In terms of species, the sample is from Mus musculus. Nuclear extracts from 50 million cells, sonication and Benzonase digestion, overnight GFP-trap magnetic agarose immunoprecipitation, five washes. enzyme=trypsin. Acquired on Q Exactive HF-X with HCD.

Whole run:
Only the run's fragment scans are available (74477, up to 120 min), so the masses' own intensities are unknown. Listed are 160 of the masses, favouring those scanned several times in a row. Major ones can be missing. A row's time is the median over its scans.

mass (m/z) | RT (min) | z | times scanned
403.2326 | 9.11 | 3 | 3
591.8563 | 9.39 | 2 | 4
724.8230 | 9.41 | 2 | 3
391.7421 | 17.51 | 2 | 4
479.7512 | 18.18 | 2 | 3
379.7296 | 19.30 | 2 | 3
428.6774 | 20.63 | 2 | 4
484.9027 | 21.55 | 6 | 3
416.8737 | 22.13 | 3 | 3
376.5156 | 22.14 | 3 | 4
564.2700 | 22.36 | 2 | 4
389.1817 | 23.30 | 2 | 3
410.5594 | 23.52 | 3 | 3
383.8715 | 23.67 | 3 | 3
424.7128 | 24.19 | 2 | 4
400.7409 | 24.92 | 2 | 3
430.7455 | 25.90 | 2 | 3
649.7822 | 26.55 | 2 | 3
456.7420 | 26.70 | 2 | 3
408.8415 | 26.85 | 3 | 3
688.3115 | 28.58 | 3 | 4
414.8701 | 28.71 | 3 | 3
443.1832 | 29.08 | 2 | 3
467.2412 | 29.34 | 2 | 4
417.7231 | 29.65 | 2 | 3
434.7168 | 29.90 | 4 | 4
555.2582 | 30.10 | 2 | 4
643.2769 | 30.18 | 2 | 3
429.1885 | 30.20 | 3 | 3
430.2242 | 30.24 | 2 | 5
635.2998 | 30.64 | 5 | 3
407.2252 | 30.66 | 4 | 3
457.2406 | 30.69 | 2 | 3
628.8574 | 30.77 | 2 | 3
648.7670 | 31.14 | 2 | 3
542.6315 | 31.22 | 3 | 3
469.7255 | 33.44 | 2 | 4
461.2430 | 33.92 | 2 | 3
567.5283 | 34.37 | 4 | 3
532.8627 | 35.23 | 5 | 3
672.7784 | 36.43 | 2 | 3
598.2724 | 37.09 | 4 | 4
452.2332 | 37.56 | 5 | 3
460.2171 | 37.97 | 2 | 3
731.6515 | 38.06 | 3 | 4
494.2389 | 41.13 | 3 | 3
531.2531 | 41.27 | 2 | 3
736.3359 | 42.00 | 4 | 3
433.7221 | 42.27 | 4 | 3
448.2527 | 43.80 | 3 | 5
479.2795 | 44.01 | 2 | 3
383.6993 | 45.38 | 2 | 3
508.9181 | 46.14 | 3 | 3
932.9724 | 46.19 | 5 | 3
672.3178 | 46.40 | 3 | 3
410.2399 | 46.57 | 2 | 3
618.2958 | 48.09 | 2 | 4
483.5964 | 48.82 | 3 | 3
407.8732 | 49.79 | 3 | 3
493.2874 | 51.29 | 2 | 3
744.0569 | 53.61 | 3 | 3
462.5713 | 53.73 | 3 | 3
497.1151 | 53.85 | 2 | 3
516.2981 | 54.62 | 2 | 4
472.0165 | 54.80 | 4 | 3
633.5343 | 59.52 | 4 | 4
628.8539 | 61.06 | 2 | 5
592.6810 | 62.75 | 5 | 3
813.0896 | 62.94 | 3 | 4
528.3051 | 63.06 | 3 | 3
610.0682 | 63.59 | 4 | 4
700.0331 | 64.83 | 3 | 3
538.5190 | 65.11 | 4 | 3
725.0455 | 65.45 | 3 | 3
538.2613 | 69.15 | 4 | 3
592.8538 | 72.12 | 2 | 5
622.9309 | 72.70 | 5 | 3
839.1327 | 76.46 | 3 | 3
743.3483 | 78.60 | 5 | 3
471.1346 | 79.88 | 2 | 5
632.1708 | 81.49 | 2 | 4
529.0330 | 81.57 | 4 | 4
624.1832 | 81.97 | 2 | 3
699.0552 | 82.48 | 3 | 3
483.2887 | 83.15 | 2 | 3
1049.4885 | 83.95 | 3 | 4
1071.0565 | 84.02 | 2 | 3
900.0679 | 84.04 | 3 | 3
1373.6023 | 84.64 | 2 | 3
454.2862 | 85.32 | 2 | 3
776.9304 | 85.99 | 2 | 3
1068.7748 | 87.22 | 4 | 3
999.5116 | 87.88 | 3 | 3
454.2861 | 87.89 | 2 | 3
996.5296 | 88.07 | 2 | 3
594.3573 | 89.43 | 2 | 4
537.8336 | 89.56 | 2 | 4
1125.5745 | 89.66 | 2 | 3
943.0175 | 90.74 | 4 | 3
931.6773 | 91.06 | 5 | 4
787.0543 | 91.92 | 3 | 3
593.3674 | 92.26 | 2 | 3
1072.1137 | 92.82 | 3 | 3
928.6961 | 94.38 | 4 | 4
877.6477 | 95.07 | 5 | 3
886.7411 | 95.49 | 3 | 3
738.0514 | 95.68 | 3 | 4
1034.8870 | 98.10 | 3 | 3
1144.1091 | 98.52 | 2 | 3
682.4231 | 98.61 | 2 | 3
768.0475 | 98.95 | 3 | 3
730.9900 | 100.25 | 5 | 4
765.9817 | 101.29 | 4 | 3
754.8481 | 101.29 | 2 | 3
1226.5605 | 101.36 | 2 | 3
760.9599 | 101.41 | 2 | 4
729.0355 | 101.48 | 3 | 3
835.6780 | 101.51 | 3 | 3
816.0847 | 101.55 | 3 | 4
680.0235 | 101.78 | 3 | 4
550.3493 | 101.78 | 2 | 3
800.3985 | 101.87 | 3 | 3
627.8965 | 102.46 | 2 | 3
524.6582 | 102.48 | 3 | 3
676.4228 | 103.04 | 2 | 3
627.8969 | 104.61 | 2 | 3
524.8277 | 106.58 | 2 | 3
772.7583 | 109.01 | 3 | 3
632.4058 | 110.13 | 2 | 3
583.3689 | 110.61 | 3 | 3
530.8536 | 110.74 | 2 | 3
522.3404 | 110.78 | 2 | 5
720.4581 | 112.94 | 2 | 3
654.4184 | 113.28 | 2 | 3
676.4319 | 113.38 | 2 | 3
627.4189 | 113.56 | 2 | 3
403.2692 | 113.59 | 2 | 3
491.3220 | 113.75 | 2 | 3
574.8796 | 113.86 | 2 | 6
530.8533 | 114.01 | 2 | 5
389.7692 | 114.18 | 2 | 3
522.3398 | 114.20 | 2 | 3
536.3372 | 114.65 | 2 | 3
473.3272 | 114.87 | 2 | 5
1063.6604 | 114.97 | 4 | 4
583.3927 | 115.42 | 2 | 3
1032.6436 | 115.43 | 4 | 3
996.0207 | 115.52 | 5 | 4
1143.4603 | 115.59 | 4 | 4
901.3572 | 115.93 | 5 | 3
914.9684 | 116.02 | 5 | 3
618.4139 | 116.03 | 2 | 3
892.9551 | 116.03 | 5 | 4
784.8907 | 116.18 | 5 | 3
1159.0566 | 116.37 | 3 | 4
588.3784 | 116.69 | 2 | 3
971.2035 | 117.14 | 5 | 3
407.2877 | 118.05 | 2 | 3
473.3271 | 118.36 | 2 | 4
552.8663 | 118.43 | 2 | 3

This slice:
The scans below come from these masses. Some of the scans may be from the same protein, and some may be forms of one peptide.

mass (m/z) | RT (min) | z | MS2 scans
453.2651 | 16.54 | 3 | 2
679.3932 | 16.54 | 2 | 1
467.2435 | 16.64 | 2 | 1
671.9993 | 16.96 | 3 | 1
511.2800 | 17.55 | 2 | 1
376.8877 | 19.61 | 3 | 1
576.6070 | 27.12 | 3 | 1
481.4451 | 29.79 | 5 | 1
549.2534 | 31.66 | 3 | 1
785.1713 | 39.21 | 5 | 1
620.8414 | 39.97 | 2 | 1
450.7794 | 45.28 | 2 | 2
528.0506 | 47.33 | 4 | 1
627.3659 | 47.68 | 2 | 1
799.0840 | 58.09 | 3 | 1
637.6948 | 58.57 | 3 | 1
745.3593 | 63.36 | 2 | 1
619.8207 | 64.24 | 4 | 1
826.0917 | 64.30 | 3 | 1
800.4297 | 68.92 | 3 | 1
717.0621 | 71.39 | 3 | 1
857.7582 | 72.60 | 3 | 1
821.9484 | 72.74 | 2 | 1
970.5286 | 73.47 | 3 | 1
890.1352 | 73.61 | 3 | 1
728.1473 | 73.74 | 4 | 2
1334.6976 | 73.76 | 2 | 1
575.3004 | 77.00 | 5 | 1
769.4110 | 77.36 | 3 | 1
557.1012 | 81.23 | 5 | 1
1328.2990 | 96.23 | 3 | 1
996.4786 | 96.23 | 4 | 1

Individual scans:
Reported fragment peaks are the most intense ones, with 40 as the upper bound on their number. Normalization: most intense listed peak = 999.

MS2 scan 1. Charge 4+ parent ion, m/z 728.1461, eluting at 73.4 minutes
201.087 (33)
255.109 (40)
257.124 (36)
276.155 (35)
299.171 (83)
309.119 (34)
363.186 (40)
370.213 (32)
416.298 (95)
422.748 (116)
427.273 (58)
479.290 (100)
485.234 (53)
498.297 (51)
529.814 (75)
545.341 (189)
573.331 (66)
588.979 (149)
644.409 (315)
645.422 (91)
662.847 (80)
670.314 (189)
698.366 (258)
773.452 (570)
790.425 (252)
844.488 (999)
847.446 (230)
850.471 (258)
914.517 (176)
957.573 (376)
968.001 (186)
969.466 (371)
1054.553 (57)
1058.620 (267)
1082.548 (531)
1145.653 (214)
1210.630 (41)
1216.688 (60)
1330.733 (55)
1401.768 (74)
Annotated peaks: 416.298: y3 +RLK, 545.341: y4 +E, 644.409: y5 +V, 773.452: y6 +E, 844.488: y7 +A, 422.748: y7^2, 957.573: y8 +L, 479.290: y8^2, 1058.620: y9 +T, 529.814: y9^2, 1145.653: y10 +S, 573.331: y10^2, 1216.688: y11 +A, 1330.733: y12 +N, 1401.768: y13 +A, 850.471: y16^2 +NAI, 914.517: y17^2 +K, 670.314: b8, 969.466: b11 +VEA, 485.234: b11^2, 1082.548: b12 +I, 662.847: b14^2 +KN, 698.366: b15^2 +A, 790.425: b17^2 +IA, 847.446: b18^2 +N, 588.979: b19^3 +A, 968.001: b21-18^2, 1054.553: a12, 201.087: EA internal, 257.124: ANA internal, 299.171: NAI internal
Leading candidate: KGGPSAGDVEAIKNAIANASTLAEVERLK, 99%

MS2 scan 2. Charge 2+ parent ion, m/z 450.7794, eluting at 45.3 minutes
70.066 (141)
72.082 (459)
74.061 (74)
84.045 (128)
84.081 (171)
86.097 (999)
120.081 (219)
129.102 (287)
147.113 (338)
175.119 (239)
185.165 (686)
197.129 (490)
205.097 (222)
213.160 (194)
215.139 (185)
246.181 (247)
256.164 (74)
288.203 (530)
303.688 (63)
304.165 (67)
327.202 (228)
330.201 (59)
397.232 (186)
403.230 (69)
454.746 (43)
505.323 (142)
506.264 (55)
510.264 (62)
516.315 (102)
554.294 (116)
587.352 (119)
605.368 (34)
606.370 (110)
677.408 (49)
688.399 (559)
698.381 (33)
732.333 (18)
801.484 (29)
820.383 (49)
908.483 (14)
Annotated peaks: 175.119: y1 +R, 304.165: y2 +E, 403.230: y3 +V, 516.315: y4 +L, 587.352: y5 +A, 688.399: y6 +T, 801.484: y7 +I, 213.160: b2 +VI, 185.165: a2, 197.129: IT-18 internal, 215.139: IT internal, 72.082: immonium V, 74.061: immonium T, 84.045: immonium E-18, 86.097: immonium L/I
Leading candidate: VITALVER, 99%

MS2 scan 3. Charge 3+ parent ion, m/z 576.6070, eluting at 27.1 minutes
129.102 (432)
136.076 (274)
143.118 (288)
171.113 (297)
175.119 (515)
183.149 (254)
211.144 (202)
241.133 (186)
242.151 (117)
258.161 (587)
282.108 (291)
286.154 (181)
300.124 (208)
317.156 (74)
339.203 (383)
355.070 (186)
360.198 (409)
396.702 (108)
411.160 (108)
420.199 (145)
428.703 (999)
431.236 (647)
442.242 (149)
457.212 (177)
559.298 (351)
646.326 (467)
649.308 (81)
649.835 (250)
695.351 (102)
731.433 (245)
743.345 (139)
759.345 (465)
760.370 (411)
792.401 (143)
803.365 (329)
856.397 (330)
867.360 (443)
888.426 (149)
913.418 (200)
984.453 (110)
Annotated peaks: 175.119: y1 +R, 360.198: y3 +GQ, 431.236: y4 +A, 559.298: y5 +Q, 646.326: y6 +S, 760.370: y7 +N, 888.426: y8 +Q, 300.124: b3 +DSP, 286.154: y2-17, 743.345: y7-17, 649.308: y13-18^2, 282.108: b3-18, 339.203: PLQ internal
Leading candidate: DSPLQGGGQQNSQAGQR, 99%

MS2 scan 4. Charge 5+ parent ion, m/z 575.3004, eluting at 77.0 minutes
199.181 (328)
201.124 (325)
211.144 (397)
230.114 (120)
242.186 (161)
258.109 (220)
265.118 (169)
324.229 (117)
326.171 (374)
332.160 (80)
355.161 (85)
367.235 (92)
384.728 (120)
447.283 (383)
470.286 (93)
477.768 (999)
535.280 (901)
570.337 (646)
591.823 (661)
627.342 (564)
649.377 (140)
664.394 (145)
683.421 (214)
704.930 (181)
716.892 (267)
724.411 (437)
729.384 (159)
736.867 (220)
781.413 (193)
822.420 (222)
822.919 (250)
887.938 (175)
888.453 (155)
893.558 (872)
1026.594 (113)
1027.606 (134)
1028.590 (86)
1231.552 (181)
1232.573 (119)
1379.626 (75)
Annotated peaks: 384.728: y7^2, 477.768: y8^2 +W, 535.280: y9^2 +D, 591.823: y10^2 +L, 627.342: y11^2 +A, 729.384: y13^2 +GF, 822.420: y15^2 +GE, 887.938: y16^2 +M, 242.186: b2 +IK, 736.867: b14^2, 664.394: y6-17, 822.919: y15^2 iso1
Leading candidate: IKPIFSFAGHMGEGFALDWSPRVPGR, 90%

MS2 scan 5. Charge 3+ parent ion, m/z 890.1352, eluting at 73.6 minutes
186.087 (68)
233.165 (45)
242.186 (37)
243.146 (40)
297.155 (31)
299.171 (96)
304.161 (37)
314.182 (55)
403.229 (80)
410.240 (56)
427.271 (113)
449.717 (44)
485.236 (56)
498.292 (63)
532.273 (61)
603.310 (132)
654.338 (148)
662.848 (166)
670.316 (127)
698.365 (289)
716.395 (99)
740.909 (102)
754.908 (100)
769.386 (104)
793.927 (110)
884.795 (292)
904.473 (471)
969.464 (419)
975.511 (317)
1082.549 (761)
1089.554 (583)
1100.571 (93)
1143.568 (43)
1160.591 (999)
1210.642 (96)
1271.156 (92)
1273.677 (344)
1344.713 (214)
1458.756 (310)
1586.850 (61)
Relative to scan 1, the neutral mass is about 241.17 Da lighter. Recurring here: scan 1's b8, b11, b11^2, b12, b14^2 and b15^2. Shifted by that mass: that scan's y4 to 304.161 (y2 here), y5 to 403.229 (y3 here), y6 to 532.273 (y4 here), y7 to 603.310 (y5 here), y8 to 716.395 (y6 here).
Annotated peaks: 304.161: y2 +ER, 403.229: y3 +V, 532.273: y4 +E, 603.310: y5 +A, 716.395: y6 +L, 904.473: y8 +ST, 975.511: y9 +A, 1089.554: y10 +N, 1160.591: y11 +A, 1273.677: y12 +I, 1344.713: y13 +A, 1458.756: y14 +N, 1586.850: y15 +K, 793.927: y15^2, 243.146: b3 +KGG, 670.316: b8, 769.386: b9 +V, 449.717: b10^2 +E, 969.464: b11 +A, 485.236: b11^2, 1082.549: b12 +I, 1210.642: b13 +K, 662.848: b14^2 +N, 698.365: b15^2 +A, 754.908: b16^2 +I, 1143.568: y11-17, 654.338: b14-17^2, 186.087: NA internal, 242.186: IK internal, 299.171: NAI internal, 314.182: KNA internal
Leading candidate: KGGPSAGDVEAIKNAIANASTLAEVER, 99%

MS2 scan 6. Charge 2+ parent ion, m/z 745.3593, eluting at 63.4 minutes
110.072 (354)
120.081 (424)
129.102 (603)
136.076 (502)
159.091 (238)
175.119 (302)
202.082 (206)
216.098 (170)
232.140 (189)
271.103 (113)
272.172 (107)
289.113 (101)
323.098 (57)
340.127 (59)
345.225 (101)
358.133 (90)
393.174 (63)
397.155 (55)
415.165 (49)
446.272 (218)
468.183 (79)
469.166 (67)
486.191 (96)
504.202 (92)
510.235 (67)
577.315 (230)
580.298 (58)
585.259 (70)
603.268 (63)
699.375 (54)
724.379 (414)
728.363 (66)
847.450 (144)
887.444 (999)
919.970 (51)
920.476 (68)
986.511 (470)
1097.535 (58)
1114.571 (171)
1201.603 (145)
Annotated peaks: 175.119: y1 +R, 232.140: y2 +G, 345.225: y3 +L, 446.272: y4 +T, 577.315: y5 +M, 724.379: y6 +F, 887.444: y7 +Y, 986.511: y8 +V, 1114.571: y9 +Q, 1201.603: y10 +S, 202.082: b3 +SGG, 289.113: b4 +S, 504.202: b6 +SQ, 603.268: b7 +V, 1097.535: y9-17, 271.103: b4-18, 358.133: b5-18, 486.191: b6-18, 585.259: b7-18, 216.098: SQ internal, 120.081: immonium F, 136.076: immonium Y
Leading candidate: SGGSSQVYFMTLGR, 99%

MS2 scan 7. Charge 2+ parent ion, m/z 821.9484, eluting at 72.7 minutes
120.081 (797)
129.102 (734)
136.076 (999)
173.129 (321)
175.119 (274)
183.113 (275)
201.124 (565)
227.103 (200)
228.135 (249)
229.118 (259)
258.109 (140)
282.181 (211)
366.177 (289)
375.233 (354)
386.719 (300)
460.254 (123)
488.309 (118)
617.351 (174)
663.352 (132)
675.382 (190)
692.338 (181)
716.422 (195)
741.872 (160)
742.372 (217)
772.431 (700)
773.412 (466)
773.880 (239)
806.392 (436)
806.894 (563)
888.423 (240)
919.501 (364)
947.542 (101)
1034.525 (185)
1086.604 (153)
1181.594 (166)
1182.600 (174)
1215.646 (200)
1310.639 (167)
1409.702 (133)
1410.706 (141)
Annotated peaks: 488.309: y4, 617.351: y5 +E, 716.422: y6 +V, 1086.604: y9 +EQI, 1215.646: y10 +E, 201.124: b2 +VT, 129.102: y1-18, 663.352: y11-18^2, 183.113: b2-18, 282.181: b3-18, 173.129: a2
Leading candidate: VTVQEEQIVELVEK, 90%

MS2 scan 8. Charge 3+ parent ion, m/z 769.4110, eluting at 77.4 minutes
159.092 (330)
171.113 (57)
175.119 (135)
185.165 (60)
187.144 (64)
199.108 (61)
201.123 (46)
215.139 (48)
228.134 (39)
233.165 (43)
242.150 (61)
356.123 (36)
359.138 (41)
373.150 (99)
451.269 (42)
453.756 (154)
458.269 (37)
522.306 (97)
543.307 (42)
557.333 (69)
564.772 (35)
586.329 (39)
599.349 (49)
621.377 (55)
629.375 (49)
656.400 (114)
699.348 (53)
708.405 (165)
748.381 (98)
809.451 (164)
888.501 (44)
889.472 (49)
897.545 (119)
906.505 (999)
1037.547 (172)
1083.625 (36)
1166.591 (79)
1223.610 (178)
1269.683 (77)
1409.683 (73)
Annotated peaks: 175.119: y1 +R, 451.269: y3 +YI, 522.306: y4 +A, 621.377: y5 +V, 708.405: y6 +S, 809.451: y7 +T, 906.505: y8 +P, 453.756: y8^2, 1037.547: y9 +M, 1166.591: y10 +E, 1223.610: y11 +G, 1409.683: y12 +W, 215.139: b2 +IT, 458.269: b4 +KD, 557.333: b5 +V, 656.400: b6 +V, 897.545: b8 +LQ, 1083.625: b9 +W, 1269.683: b11 +GE, 888.501: y8-18, 889.472: y8-17, 187.144: a2, 171.113: VA internal, 199.108: PT internal, 242.150: LQ internal, 373.150: WGE internal, 159.092: immonium W
Leading candidate: ITKDVVLQWGEMPTSVAYIR, 99%

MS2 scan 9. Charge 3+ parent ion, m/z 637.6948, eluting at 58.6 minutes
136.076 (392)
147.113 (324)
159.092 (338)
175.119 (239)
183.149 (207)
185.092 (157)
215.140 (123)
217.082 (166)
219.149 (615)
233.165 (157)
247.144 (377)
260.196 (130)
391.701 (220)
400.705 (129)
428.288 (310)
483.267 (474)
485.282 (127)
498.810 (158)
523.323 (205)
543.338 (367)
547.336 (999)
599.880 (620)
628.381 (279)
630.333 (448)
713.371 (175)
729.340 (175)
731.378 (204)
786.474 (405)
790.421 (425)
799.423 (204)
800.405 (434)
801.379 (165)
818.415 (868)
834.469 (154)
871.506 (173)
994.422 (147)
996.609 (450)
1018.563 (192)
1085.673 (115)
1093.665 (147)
Annotated peaks: 147.113: y1 +K, 260.196: y2 +L, 428.288: y4 +PA, 786.474: y8, 996.609: y10 +PI, 498.810: y10^2, 1093.665: y11 +P, 547.336: y11^2, 834.469: y17^2, 483.267: b5, 630.333: b6 +F, 731.378: b7 +T, 818.415: b8 +S, 713.371: b7-18, 800.405: b8-18, 801.379: b8-17, 400.705: b8-18^2, 790.421: a8, 185.092: SP internal
Leading candidate: RSPAAFTSPPIGTVTPALK, 99%

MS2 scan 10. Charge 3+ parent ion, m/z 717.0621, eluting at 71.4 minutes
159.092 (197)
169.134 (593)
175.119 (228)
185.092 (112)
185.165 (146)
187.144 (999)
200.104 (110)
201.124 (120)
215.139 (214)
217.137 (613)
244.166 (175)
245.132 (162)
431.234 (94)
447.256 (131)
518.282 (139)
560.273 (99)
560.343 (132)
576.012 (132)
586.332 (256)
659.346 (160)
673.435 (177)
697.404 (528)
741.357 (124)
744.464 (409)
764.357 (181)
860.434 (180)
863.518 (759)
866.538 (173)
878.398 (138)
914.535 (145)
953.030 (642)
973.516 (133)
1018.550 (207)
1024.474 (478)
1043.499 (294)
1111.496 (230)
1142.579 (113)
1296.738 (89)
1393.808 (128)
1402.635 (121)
Annotated peaks: 447.256: y4, 560.343: y5 +L, 673.435: y6 +I, 744.464: y7 +A, 953.030: y18^2, 1018.550: y19^2 +M, 245.132: b2 +IM, 217.137: a2
Leading candidate: IMSSTRPMSLSTIAILNSVK, 90%

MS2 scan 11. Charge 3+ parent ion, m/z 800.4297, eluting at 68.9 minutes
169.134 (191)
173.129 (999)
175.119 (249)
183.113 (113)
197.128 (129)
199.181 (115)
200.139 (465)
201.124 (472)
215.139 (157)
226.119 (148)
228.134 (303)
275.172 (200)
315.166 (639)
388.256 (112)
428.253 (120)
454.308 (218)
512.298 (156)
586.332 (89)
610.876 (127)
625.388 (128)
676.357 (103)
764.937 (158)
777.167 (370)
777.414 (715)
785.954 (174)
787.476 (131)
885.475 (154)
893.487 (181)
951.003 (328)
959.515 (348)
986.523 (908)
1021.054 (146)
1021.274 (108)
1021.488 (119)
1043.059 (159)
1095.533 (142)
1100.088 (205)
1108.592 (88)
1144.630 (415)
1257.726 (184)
Annotated peaks: 275.172: y3 +GAK, 388.256: y4 +L, 787.476: y8, 959.515: y10 +GD, 1144.630: y12 +GK, 1257.726: y13 +L, 764.937: y16^2 +GTL, 893.487: y18^2 +QE, 951.003: y19^2 +D, 986.523: y20^2 +A, 1043.059: y21^2 +I, 1100.088: y22^2 +N, 201.124: b2 +SL, 315.166: b3 +N, 428.253: b4 +I, 200.139: y2-18, 885.475: y9-17, 183.113: b2-18, 173.129: a2, 197.128: TL-18 internal, 215.139: TL internal, 228.134: LN internal
Leading candidate: SLNIADQEGTLLGKGDTQGLLGAK, 99%

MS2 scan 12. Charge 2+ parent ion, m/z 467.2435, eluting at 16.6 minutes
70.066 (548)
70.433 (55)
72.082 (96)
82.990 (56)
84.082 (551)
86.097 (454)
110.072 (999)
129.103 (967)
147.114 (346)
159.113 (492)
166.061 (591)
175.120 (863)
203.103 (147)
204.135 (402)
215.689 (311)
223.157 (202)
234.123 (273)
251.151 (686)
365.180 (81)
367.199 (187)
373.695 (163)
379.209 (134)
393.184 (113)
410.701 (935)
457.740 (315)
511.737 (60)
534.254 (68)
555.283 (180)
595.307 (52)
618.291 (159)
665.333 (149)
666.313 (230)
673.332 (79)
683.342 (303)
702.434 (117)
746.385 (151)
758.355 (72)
Annotated peaks: 147.114: y1 +K, 204.135: y2 +G, 367.199: y3 +Y, 555.283: y5 +ST, 683.342: y6 +Q, 410.701: y7^2 +H, 251.151: b2 +IH, 379.209: b3 +Q, 129.103: y1-18, 665.333: y6-18, 666.313: y6-17, 223.157: a2, 84.082: immonium K-17, 86.097: immonium L/I, 110.072: immonium H
Leading candidate: IHQSTYGK, 99%

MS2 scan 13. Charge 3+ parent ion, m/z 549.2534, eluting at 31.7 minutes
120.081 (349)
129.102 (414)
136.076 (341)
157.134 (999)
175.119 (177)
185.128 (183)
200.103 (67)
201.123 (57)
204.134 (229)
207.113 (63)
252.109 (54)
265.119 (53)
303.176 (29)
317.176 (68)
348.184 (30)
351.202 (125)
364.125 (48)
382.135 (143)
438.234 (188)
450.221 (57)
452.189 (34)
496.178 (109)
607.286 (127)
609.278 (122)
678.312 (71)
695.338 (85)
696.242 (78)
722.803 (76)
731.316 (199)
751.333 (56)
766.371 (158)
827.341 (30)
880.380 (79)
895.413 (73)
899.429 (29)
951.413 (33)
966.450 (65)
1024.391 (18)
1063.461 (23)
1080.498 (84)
Annotated peaks: 204.134: y2 +GK, 351.202: y3 +F, 438.234: y4 +S, 695.338: y6 +QE, 766.371: y7 +A, 895.413: y8 +E, 966.450: y9 +A, 1080.498: y10 +N, 609.278: y11^2 +H, 731.316: y13^2 +DE, 185.128: b2 +AI, 751.333: b7, 880.380: b8 +E, 951.413: b9 +A, 129.102: y1-18, 678.312: y6-17, 1063.461: y10-17, 722.803: y13-17^2, 157.134: a2, 200.103: AQ internal, 252.109: HN internal, 364.125: DEH-18 internal, 382.135: DEH internal, 452.189: EHNA internal, 496.178: DEHN internal, 120.081: immonium F
Leading candidate: AIDEHNAEAQESFGK, 99%

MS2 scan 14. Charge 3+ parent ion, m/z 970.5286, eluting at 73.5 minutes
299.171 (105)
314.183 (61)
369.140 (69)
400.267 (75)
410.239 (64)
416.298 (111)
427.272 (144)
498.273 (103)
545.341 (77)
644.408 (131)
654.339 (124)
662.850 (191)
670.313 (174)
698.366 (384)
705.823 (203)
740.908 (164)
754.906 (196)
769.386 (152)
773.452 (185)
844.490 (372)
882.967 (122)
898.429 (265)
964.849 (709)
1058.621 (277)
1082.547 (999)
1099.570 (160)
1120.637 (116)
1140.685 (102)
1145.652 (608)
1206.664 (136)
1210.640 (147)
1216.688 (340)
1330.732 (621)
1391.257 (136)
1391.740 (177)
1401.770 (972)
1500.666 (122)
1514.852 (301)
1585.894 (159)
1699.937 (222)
The same neutral mass as scan 1, in a different charge state and at about the same time. Shared peaks include that scan's y5, y6, y7, y9, y10, y11, y12 and y13.
Annotated peaks: 416.298: y3 +RLK, 545.341: y4 +E, 644.408: y5 +V, 773.452: y6 +E, 844.490: y7 +A, 1058.621: y9 +TL, 1145.652: y10 +S, 1216.688: y11 +A, 1330.732: y12 +N, 1401.770: y13 +A, 1514.852: y14 +I, 1585.894: y15 +A, 1699.937: y16 +N, 1120.637: y21^2, 1206.664: y23^2 +GD, 498.273: b6, 670.313: b8 +GD, 769.386: b9 +V, 898.429: b10 +E, 1082.547: b12 +AI, 1210.640: b13 +K, 662.850: b14^2 +N, 698.366: b15^2 +A, 754.906: b16^2 +I, 882.967: b19^2 +ANA, 654.339: b14-17^2, 964.849: parent-17^3, 299.171: NAI internal, 314.183: KNA internal
Leading candidate: KGGPSAGDVEAIKNAIANASTLAEVERLK, 99%

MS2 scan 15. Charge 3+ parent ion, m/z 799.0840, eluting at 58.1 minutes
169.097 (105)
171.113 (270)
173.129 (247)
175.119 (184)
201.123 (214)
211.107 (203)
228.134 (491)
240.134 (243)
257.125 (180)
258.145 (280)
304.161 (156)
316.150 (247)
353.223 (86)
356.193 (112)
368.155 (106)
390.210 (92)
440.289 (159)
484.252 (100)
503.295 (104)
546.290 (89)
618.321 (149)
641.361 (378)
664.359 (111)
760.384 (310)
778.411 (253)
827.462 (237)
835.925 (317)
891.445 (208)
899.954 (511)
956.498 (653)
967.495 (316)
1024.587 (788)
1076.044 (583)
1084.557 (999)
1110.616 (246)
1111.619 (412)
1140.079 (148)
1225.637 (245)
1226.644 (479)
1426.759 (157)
Annotated peaks: 175.119: y1 +R, 304.161: y2 +E, 546.290: y4 +LE, 664.359: y11^2, 778.411: y13^2 +EV, 835.925: y14^2 +D, 899.954: y15^2 +Q, 956.498: y16^2 +L, 1084.557: y18^2 +QQ, 228.134: b2 +VQ, 356.193: b3 +Q, 484.252: b4 +Q, 641.361: y5-18, 891.445: y15-17^2, 1076.044: y18-17^2, 1140.079: y19-17^2, 211.107: b2-17, 760.384: b13-18^2, 257.125: QQ internal
Leading candidate: VQQQLQDEVRQANAQLLEER, 99%

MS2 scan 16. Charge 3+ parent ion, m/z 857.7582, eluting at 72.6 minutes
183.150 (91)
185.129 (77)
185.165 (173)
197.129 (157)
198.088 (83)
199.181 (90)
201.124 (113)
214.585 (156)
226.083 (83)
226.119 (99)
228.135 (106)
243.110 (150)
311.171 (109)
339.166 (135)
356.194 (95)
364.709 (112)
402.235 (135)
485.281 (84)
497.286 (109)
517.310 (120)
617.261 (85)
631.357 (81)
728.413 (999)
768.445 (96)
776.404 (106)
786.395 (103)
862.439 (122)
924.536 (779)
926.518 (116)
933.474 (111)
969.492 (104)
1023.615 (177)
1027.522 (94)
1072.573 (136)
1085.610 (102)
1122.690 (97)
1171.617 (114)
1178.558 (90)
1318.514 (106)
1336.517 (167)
Annotated peaks: 631.357: y5, 728.413: y6 +P, 364.709: y6^2, 924.536: y8 +PV, 1023.615: y9 +V, 1122.690: y10 +V, 969.492: y17^2, 243.110: b2 +QN, 356.194: b3 +L, 1336.517: b11, 226.083: b2-17, 339.166: b3-17, 617.261: b5-17, 1318.514: b11-18, 197.129: VP internal, 228.135: NL internal
Leading candidate: QNLYDLDEDDDIVVPVPPKQMK, 90%

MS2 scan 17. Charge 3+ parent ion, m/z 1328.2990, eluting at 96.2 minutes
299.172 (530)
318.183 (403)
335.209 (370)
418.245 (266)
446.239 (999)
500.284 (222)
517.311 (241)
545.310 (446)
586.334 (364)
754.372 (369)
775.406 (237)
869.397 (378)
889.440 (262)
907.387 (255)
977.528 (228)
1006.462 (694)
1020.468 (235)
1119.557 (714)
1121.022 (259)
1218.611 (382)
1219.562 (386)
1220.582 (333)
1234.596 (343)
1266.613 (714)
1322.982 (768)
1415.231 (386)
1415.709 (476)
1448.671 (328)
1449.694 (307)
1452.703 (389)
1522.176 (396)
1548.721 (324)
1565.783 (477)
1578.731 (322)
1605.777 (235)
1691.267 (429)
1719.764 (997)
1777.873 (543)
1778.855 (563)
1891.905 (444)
Annotated peaks: 754.372: y7, 869.397: y8 +D, 1006.462: y9 +H, 1119.557: y10 +L, 1266.613: y11 +F, 1452.703: y12 +W, 1565.783: y13 +L, 1777.873: y15 +PD, 889.440: y15^2, 1891.905: y16 +N, 1219.562: y21^2, 1691.267: y29^2, 1719.764: y30^2 +G, 318.183: b3 +FVA, 446.239: b4 +Q, 545.310: b5 +V, 1548.721: y13-17, 1448.671: y25-17^2, 1415.709: b13-17, 418.245: a4, 299.172: VAQ internal
Leading candidate: FVAQVGPEIEQFSIENSTDNPDLWFLHDQSSSAFK, 90%

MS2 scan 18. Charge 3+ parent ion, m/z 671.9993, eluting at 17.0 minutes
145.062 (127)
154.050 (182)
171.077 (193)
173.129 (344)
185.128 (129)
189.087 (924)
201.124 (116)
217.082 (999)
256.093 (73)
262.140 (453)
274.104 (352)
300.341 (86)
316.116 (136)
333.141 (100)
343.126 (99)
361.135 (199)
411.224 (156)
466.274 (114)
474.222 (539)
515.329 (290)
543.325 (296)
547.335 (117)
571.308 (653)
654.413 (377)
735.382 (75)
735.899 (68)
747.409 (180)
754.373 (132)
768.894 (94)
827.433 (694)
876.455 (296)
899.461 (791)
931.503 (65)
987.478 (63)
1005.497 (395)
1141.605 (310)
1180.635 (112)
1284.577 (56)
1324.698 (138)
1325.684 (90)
Annotated peaks: 262.140: y2 +DK, 189.087: y3^2 +D, 474.222: y4 +P, 827.433: y15^2, 899.461: y17^2 +GS, 217.082: b2 +SE, 274.104: b3 +G, 361.135: b4 +S, 1284.577: b13, 256.093: b3-18, 343.126: b4-18, 333.141: a4, 145.062: GS internal
Leading candidate: SEGSPSPRQESAAKKPDDK, 90%

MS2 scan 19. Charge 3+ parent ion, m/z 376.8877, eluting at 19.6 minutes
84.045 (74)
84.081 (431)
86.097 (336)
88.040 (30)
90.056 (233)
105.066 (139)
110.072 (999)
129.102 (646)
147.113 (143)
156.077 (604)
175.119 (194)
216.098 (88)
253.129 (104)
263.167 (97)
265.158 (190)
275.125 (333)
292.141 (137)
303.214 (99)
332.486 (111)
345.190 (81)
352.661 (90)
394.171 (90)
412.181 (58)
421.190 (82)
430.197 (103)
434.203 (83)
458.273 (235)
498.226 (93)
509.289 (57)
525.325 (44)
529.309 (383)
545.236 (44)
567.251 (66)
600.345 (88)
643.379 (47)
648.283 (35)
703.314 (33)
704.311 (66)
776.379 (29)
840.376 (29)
Annotated peaks: 175.119: y1 +R, 303.214: y2 +K, 345.190: b3 +RTS, 458.273: b4 +I, 529.309: b5 +A, 265.158: b5^2, 600.345: b6 +A, 84.045: immonium E-18, 84.081: immonium K-17, 86.097: immonium L/I
Leading candidate: RTSIAAPEKR, 99%

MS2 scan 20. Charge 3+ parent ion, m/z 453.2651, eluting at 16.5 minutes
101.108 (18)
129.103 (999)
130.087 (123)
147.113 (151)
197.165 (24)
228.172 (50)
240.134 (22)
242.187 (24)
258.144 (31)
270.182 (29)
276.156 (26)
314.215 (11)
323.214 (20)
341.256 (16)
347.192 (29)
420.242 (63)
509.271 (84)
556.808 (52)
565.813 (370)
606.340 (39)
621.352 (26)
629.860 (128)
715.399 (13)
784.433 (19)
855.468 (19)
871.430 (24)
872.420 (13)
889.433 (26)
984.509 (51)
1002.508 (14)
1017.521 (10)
Annotated peaks: 147.113: y1 +K, 276.156: y2 +E, 347.192: y3 +A, 889.433: y7, 509.271: y8^2 +K, 565.813: y9^2 +L, 629.860: y10^2 +K, 420.242: y10^3, 228.172: b2 +VK, 341.256: b3 +L, 606.340: b10^2, 129.103: y1-18, 130.087: y1-17, 258.144: y2-18, 871.430: y7-18, 872.420: y7-17, 556.808: y9-18^2, 621.352: y10-17^2, 242.187: KL internal, 101.108: immonium K
Leading candidate: VKLKERQEAEK, 99%

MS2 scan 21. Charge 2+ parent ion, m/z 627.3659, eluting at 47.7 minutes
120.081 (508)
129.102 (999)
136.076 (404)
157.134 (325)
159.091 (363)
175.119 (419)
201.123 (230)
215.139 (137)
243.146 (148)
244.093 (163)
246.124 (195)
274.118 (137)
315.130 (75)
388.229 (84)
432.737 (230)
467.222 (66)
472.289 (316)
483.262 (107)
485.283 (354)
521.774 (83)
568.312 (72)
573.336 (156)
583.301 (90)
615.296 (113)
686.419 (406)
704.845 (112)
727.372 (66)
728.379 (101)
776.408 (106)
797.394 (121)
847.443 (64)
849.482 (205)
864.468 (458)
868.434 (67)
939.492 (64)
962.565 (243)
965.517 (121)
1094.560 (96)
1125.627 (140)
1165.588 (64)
Annotated peaks: 175.119: y1 +R, 686.419: y6, 849.482: y7 +Y, 962.565: y8 +L, 1125.627: y9 +Y, 568.312: b4, 136.076: immonium Y
Leading candidate: KYLYPTTLVR, 99%

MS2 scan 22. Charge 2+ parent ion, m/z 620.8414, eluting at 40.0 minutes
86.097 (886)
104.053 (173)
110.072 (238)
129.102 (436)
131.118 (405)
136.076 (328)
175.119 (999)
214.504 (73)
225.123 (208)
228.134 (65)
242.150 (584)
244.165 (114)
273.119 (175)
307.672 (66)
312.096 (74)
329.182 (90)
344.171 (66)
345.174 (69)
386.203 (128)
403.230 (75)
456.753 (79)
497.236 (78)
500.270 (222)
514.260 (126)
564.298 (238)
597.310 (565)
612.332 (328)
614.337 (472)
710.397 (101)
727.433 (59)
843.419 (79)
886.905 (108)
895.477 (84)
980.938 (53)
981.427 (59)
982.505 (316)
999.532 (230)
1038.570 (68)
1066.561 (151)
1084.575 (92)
Annotated peaks: 175.119: y1 +R, 614.337: y5, 307.672: y5^2, 456.753: y8^2 +GQI, 999.532: y9 +S, 500.270: y9^2, 564.298: y10^2 +Q, 242.150: b2 +LQ, 329.182: b3 +S, 386.203: b4 +G, 514.260: b5 +Q, 1066.561: b10, 597.310: y5-17, 710.397: y6-17, 895.477: y8-17, 982.505: y9-17, 225.123: b2-17, 497.236: b5-17, 1038.570: a10, 612.332: parent-17^2, 273.119: QSG internal, 86.097: immonium L/I
Leading candidate: LQSGQIPGRER, 99%

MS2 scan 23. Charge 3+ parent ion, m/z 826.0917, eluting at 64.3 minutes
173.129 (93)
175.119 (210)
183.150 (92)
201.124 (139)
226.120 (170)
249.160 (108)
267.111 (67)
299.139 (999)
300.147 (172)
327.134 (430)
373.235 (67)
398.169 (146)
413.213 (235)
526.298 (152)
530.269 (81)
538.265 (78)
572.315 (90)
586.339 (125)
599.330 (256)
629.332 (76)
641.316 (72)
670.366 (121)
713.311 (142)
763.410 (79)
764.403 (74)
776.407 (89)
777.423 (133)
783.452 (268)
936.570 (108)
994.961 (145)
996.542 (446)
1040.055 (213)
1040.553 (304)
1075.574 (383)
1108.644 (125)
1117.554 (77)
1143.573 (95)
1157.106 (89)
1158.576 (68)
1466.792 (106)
Annotated peaks: 413.213: y3 +HEK, 526.298: y4 +L, 1108.644: y10, 1466.792: y13 +DDK, 996.542: y18^2, 1040.055: y19^2 +S, 1075.574: y20^2 +A, 1157.106: y21^2 +Y, 327.134: b2 +YY, 398.169: b3 +A, 299.139: a2, 267.111: HE internal, 641.316: PSDLLD internal, 1040.553: y19^2 iso1
Leading candidate: YYASPSDLLDDKTASPIILHEK, 90%

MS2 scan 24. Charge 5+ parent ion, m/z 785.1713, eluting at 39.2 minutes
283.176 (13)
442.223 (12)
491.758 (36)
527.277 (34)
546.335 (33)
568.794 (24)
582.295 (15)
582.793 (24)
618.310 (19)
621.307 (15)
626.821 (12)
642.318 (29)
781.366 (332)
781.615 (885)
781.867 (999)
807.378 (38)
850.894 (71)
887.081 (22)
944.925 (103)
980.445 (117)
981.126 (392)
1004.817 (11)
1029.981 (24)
Annotated peaks: none made
Leading candidate: no confident match

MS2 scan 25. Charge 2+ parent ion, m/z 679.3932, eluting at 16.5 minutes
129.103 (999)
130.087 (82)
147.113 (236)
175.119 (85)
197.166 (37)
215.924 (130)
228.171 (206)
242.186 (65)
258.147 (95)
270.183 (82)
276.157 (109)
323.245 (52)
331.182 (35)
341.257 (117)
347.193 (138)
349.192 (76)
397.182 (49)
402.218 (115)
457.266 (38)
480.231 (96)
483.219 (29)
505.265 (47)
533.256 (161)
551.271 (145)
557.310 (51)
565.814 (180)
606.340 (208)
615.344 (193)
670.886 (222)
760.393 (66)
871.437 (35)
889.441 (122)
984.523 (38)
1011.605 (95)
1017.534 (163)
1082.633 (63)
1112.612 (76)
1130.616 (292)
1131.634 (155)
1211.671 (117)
The same neutral mass as scan 20, in a different charge state and at about the same time. Recurring here: scan 20's b2, b3, b10^2, y1, y2, y3, y7 and y9^2.
Annotated peaks: 147.113: y1 +K, 276.157: y2 +E, 347.193: y3 +A, 760.393: y6 +RQE, 889.441: y7 +E, 1017.534: y8 +K, 1130.616: y9 +L, 565.814: y9^2, 228.171: b2 +VK, 341.257: b3 +L, 1011.605: b8, 1082.633: b9 +A, 1211.671: b10 +E, 606.340: b10^2, 129.103: y1-18, 130.087: y1-17, 258.147: y2-18, 871.437: y7-18, 1112.612: y9-18, 323.245: b3-18, 670.886: parent-17^2, 242.186: KL internal
Leading candidate: VKLKERQEAEK, 99%

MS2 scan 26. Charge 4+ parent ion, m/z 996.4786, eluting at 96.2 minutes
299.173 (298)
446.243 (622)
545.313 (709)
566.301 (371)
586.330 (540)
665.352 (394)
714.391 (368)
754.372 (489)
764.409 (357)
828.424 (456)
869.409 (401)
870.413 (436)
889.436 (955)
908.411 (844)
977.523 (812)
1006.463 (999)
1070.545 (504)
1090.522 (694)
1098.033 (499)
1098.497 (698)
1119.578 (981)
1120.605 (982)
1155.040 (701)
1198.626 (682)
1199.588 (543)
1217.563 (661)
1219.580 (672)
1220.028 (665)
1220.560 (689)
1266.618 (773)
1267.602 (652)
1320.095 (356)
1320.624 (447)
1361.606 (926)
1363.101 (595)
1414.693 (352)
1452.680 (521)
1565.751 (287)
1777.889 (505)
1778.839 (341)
The same neutral mass as scan 17, at another charge and at about the same time. Shared peaks include scan 17's y7, y8, y9, y11, y12, y13, y15 and y15^2.
Annotated peaks: 754.372: y7, 869.409: y8 +D, 1006.463: y9 +H, 1266.618: y11 +FL, 1452.680: y12 +W, 1565.751: y13 +L, 1777.889: y15 +PD, 889.436: y15^2, 1098.033: y19^2, 1155.040: y20^2 +N, 446.243: b4, 545.313: b5 +V, 828.424: b8 +GPE, 1070.545: b10 +IE, 1198.626: b11 +Q, 1267.602: y22-17^2, 1414.693: b13-18, 299.173: VAQ internal, 870.413: y8 iso1
Leading candidate: FVAQVGPEIEQFSIENSTDNPDLWFLHDQSSSAFK, 90%

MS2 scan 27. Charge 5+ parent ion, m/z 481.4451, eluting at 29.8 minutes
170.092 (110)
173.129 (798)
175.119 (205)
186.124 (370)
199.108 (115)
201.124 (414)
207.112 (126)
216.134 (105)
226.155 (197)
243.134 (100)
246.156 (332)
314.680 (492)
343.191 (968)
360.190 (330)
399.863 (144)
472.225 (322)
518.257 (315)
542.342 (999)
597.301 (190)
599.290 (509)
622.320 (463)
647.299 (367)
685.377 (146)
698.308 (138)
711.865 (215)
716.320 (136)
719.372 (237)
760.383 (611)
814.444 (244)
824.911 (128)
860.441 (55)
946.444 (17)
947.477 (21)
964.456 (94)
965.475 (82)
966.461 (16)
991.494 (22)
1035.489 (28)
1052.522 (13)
Annotated peaks: 175.119: y1 +R, 246.156: y2 +A, 685.377: y6, 343.191: y6^2, 599.290: y10^2, 399.863: y10^3, 711.865: y12^2 +PK, 824.911: y14^2 +PE, 216.134: b2 +SK, 946.444: y8-17, 199.108: b2-17, 964.456: b9-17
Leading candidate: SKPSFHAPEPKPHYDPADRAR, 90%

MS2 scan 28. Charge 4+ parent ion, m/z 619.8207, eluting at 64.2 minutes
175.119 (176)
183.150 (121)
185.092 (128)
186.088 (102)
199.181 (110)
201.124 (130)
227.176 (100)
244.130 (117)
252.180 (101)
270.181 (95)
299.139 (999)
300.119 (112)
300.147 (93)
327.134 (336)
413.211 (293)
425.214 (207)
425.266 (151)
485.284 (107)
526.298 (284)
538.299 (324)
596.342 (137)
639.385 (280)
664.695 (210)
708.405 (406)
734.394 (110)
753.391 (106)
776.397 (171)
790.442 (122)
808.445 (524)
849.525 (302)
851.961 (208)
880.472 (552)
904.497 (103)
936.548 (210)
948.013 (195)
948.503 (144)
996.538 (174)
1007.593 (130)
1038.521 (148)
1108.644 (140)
The same neutral mass as scan 23, in a different charge state and at about the same time. Recurring here: scan 23's b2, y3, y4, y10 and y18^2.
Annotated peaks: 413.211: y3 +HEK, 526.298: y4 +L, 639.385: y5 +I, 849.525: y7 +PI, 425.266: y7^2, 936.548: y8 +S, 1007.593: y9 +A, 1108.644: y10 +T, 790.442: y14^2, 904.497: y16^2 +DL, 948.013: y17^2 +S, 996.538: y18^2 +P, 664.695: y18^3, 327.134: b2 +YY, 299.139: a2, 185.092: SP internal, 199.181: LL-28 internal, 227.176: LL internal, 244.130: DK internal, 300.119: PSD internal
Leading candidate: YYASPSDLLDDKTASPIILHEK, 99%

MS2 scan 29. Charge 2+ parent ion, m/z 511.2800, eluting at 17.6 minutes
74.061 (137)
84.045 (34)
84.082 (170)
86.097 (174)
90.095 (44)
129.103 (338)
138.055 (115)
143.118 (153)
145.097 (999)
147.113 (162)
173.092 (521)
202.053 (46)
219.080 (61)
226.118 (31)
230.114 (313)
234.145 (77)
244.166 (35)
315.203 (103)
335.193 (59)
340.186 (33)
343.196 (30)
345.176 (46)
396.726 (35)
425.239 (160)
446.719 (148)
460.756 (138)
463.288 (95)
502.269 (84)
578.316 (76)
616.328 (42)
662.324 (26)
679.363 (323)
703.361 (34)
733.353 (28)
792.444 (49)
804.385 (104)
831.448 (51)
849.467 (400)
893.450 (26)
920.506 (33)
Annotated peaks: 147.113: y1 +K, 234.145: y2 +S, 335.193: y3 +T, 463.288: y4 +K, 578.316: y5 +D, 679.363: y6 +T, 340.186: y6^2, 792.444: y7 +L, 396.726: y7^2, 849.467: y8 +G, 425.239: y8^2, 920.506: y9 +A, 460.756: y9^2, 173.092: b2 +TA, 230.114: b3 +G, 343.196: b4 +L, 129.103: y1-18, 74.061: a1, 145.097: a2, 315.203: a4, 345.176: TDK internal, 84.082: immonium K-17, 86.097: immonium L/I
Leading candidate: TAGLTDKTSK, 99%

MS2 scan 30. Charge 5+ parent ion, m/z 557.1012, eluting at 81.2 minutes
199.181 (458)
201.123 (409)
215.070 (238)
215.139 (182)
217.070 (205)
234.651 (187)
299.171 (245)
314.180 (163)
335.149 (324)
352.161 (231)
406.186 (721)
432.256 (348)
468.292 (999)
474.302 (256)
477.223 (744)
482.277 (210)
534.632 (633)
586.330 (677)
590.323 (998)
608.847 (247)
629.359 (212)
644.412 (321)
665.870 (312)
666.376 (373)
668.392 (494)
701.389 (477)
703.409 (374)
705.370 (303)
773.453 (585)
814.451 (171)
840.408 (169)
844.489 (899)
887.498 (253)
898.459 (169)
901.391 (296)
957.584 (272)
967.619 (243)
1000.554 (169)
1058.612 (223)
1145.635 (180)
Relative to scan 1, the neutral mass is about 128.09 Da lighter. Shared peaks include that scan's y5, y6, y7, y8 and y9.
Annotated peaks: 644.412: y5, 773.453: y6 +E, 844.489: y7 +A, 957.584: y8 +L, 1058.612: y9 +T, 608.847: y11^2 +AS, 665.870: y12^2 +N, 701.389: y13^2 +A, 352.161: b5-18, 299.171: NAI internal, 314.180: KNA internal, 666.376: y12^2 iso1
Leading candidate: GGPSAGDVEAIKNAIANASTLAEVERLK, 90%

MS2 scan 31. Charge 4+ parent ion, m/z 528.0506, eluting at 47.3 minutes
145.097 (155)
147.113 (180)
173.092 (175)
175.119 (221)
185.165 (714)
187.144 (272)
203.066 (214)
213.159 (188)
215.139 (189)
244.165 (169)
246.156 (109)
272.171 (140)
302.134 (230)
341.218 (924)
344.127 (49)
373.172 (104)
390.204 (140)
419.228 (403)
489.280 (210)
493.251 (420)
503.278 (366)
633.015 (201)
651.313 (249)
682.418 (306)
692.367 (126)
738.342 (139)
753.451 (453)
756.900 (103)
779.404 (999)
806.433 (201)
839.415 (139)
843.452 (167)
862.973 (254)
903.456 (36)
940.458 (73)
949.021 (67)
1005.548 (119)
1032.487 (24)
Annotated peaks: 147.113: y1 +K, 779.404: y6, 390.204: y6^2, 756.900: y12^2, 806.433: y13^2 +V, 862.973: y14^2 +L, 949.021: y16^2 +TA, 633.015: y16^3, 1005.548: y17^2 +I, 213.159: b2 +VI, 173.092: y3-18^2, 185.165: a2
Leading candidate: VITALVERTPHIPYRESK, 90%

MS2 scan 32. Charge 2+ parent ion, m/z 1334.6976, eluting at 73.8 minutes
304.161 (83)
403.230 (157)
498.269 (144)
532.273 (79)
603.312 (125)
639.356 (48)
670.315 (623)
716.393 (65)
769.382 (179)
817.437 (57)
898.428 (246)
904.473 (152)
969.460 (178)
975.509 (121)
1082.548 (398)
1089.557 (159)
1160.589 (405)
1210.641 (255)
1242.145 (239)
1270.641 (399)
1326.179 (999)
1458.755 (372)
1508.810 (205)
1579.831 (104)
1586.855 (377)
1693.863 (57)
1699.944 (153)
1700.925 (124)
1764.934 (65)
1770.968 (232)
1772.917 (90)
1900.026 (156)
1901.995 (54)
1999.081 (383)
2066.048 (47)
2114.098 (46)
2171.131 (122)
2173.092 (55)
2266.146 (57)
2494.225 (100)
The same neutral mass as scan 5, in a different charge state and at about the same time. Recurring here: scan 5's y5, y6, y8, y9, y10, y11, y14 and y15.
Annotated peaks: 304.161: y2 +ER, 403.230: y3 +V, 532.273: y4 +E, 603.312: y5 +A, 716.393: y6 +L, 817.437: y7 +T, 904.473: y8 +S, 975.509: y9 +A, 1089.557: y10 +N, 1160.589: y11 +A, 1458.755: y14 +NAI, 1586.855: y15 +K, 1699.944: y16 +I, 1770.968: y17 +A, 1900.026: y18 +E, 1999.081: y19 +V, 2114.098: y20 +D, 2171.131: y21 +G, 1242.145: y25^2, 1270.641: y26^2 +G, 498.269: b6, 670.315: b8 +GD, 769.382: b9 +V, 898.428: b10 +E, 969.460: b11 +A, 1082.548: b12 +I, 1210.641: b13 +K, 1508.810: b16 +NAI, 1579.831: b17 +A, 1693.863: b18 +N, 1764.934: b19 +A, 2266.146: b24, 1326.179: parent-17^2
Leading candidate: KGGPSAGDVEAIKNAIANASTLAEVER, 99%

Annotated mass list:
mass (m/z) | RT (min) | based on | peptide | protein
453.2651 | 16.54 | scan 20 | VKLKERQEAEK | Snrpa1
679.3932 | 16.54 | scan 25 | VKLKERQEAEK | Snrpa1
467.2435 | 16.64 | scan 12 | IHQSTYGK | Hira
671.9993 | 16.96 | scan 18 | SEGSPSPRQESAAKKPDDK | Map4k4
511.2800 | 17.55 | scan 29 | TAGLTDKTSK | Kif11
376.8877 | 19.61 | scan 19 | RTSIAAPEKR | Pou4f2 (or a close relative)
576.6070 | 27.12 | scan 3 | DSPLQGGGQQNSQAGQR | Map4k4
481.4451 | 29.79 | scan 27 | SKPSFHAPEPKPHYDPADRAR | Map4k4
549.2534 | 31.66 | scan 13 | AIDEHNAEAQESFGK | Kif11
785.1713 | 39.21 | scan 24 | unknown | -
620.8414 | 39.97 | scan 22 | LQSGQIPGRER | Snrpa1
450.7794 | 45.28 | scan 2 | VITALVER | Kif11
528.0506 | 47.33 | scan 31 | VITALVERTPHIPYRESK | Kif11
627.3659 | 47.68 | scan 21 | KYLYPTTLVR | Kif11
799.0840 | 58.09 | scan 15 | VQQQLQDEVRQANAQLLEER | Mad1l1
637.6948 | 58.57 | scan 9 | RSPAAFTSPPIGTVTPALK | Poldip3
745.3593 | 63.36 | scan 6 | SGGSSQVYFMTLGR | Map4k4
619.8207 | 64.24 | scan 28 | YYASPSDLLDDKTASPIILHEK | Med1
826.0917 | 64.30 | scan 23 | YYASPSDLLDDKTASPIILHEK | Med1
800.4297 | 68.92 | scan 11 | SLNIADQEGTLLGKGDTQGLLGAK | Sugp2
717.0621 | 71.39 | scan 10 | IMSSTRPMSLSTIAILNSVK | Ncapd3
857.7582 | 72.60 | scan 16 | QNLYDLDEDDDIVVPVPPKQMK | Poldip3
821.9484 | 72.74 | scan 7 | VTVQEEQIVELVEK | Kif11
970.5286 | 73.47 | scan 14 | KGGPSAGDVEAIKNAIANASTLAEVERLK | Snrpa1
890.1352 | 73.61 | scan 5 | KGGPSAGDVEAIKNAIANASTLAEVER | Snrpa1
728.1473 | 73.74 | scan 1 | KGGPSAGDVEAIKNAIANASTLAEVERLK | Snrpa1
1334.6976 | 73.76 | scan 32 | KGGPSAGDVEAIKNAIANASTLAEVER | Snrpa1
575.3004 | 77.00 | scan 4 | IKPIFSFAGHMGEGFALDWSPRVPGR | Grwd1
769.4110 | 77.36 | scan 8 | ITKDVVLQWGEMPTSVAYIR | Map4k4
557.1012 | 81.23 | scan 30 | GGPSAGDVEAIKNAIANASTLAEVERLK | Snrpa1
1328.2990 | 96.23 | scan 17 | FVAQVGPEIEQFSIENSTDNPDLWFLHDQSSSAFK | Sugp2
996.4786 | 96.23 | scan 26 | FVAQVGPEIEQFSIENSTDNPDLWFLHDQSSSAFK | Sugp2

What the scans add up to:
- Scans 1, 5, 14, 20, 22, 25, 30 and 32: 5 peptides of U2 small nuclear ribonucleoprotein A' (Snrpa1, P57784). These scans cover residues 150-160, 193-221 and 224-234 of its 255 residues.
- Scans 2, 7, 13, 21, 29 and 31: 6 peptides of Kinesin-like protein KIF11 (Kif11, Q6P9P6). These scans cover residues 53-62, 297-314, 411-424, 521-535 and 930-939 of its 1052 residues.
- Scans 3, 6, 8, 18 and 27: 5 peptides of Mitogen-activated protein kinase kinase kinase kinase 4 (Map4k4, P97820). These scans cover residues 514-534, 628-644, 703-721, 1144-1163 and 1214-1227 of its 1233 residues.
- Scans 9 and 16: 2 peptides of Polymerase delta-interacting protein 3 (Poldip3, Q8BG81). These scans cover residues 126-144 and 179-200 of its 420 residues.
- Scans 11, 17 and 26: 2 peptides of SURP and G-patch domain-containing protein 2 (Sugp2, Q8CH09). These scans cover residues 206-229 and 777-811 of its 1067 residues.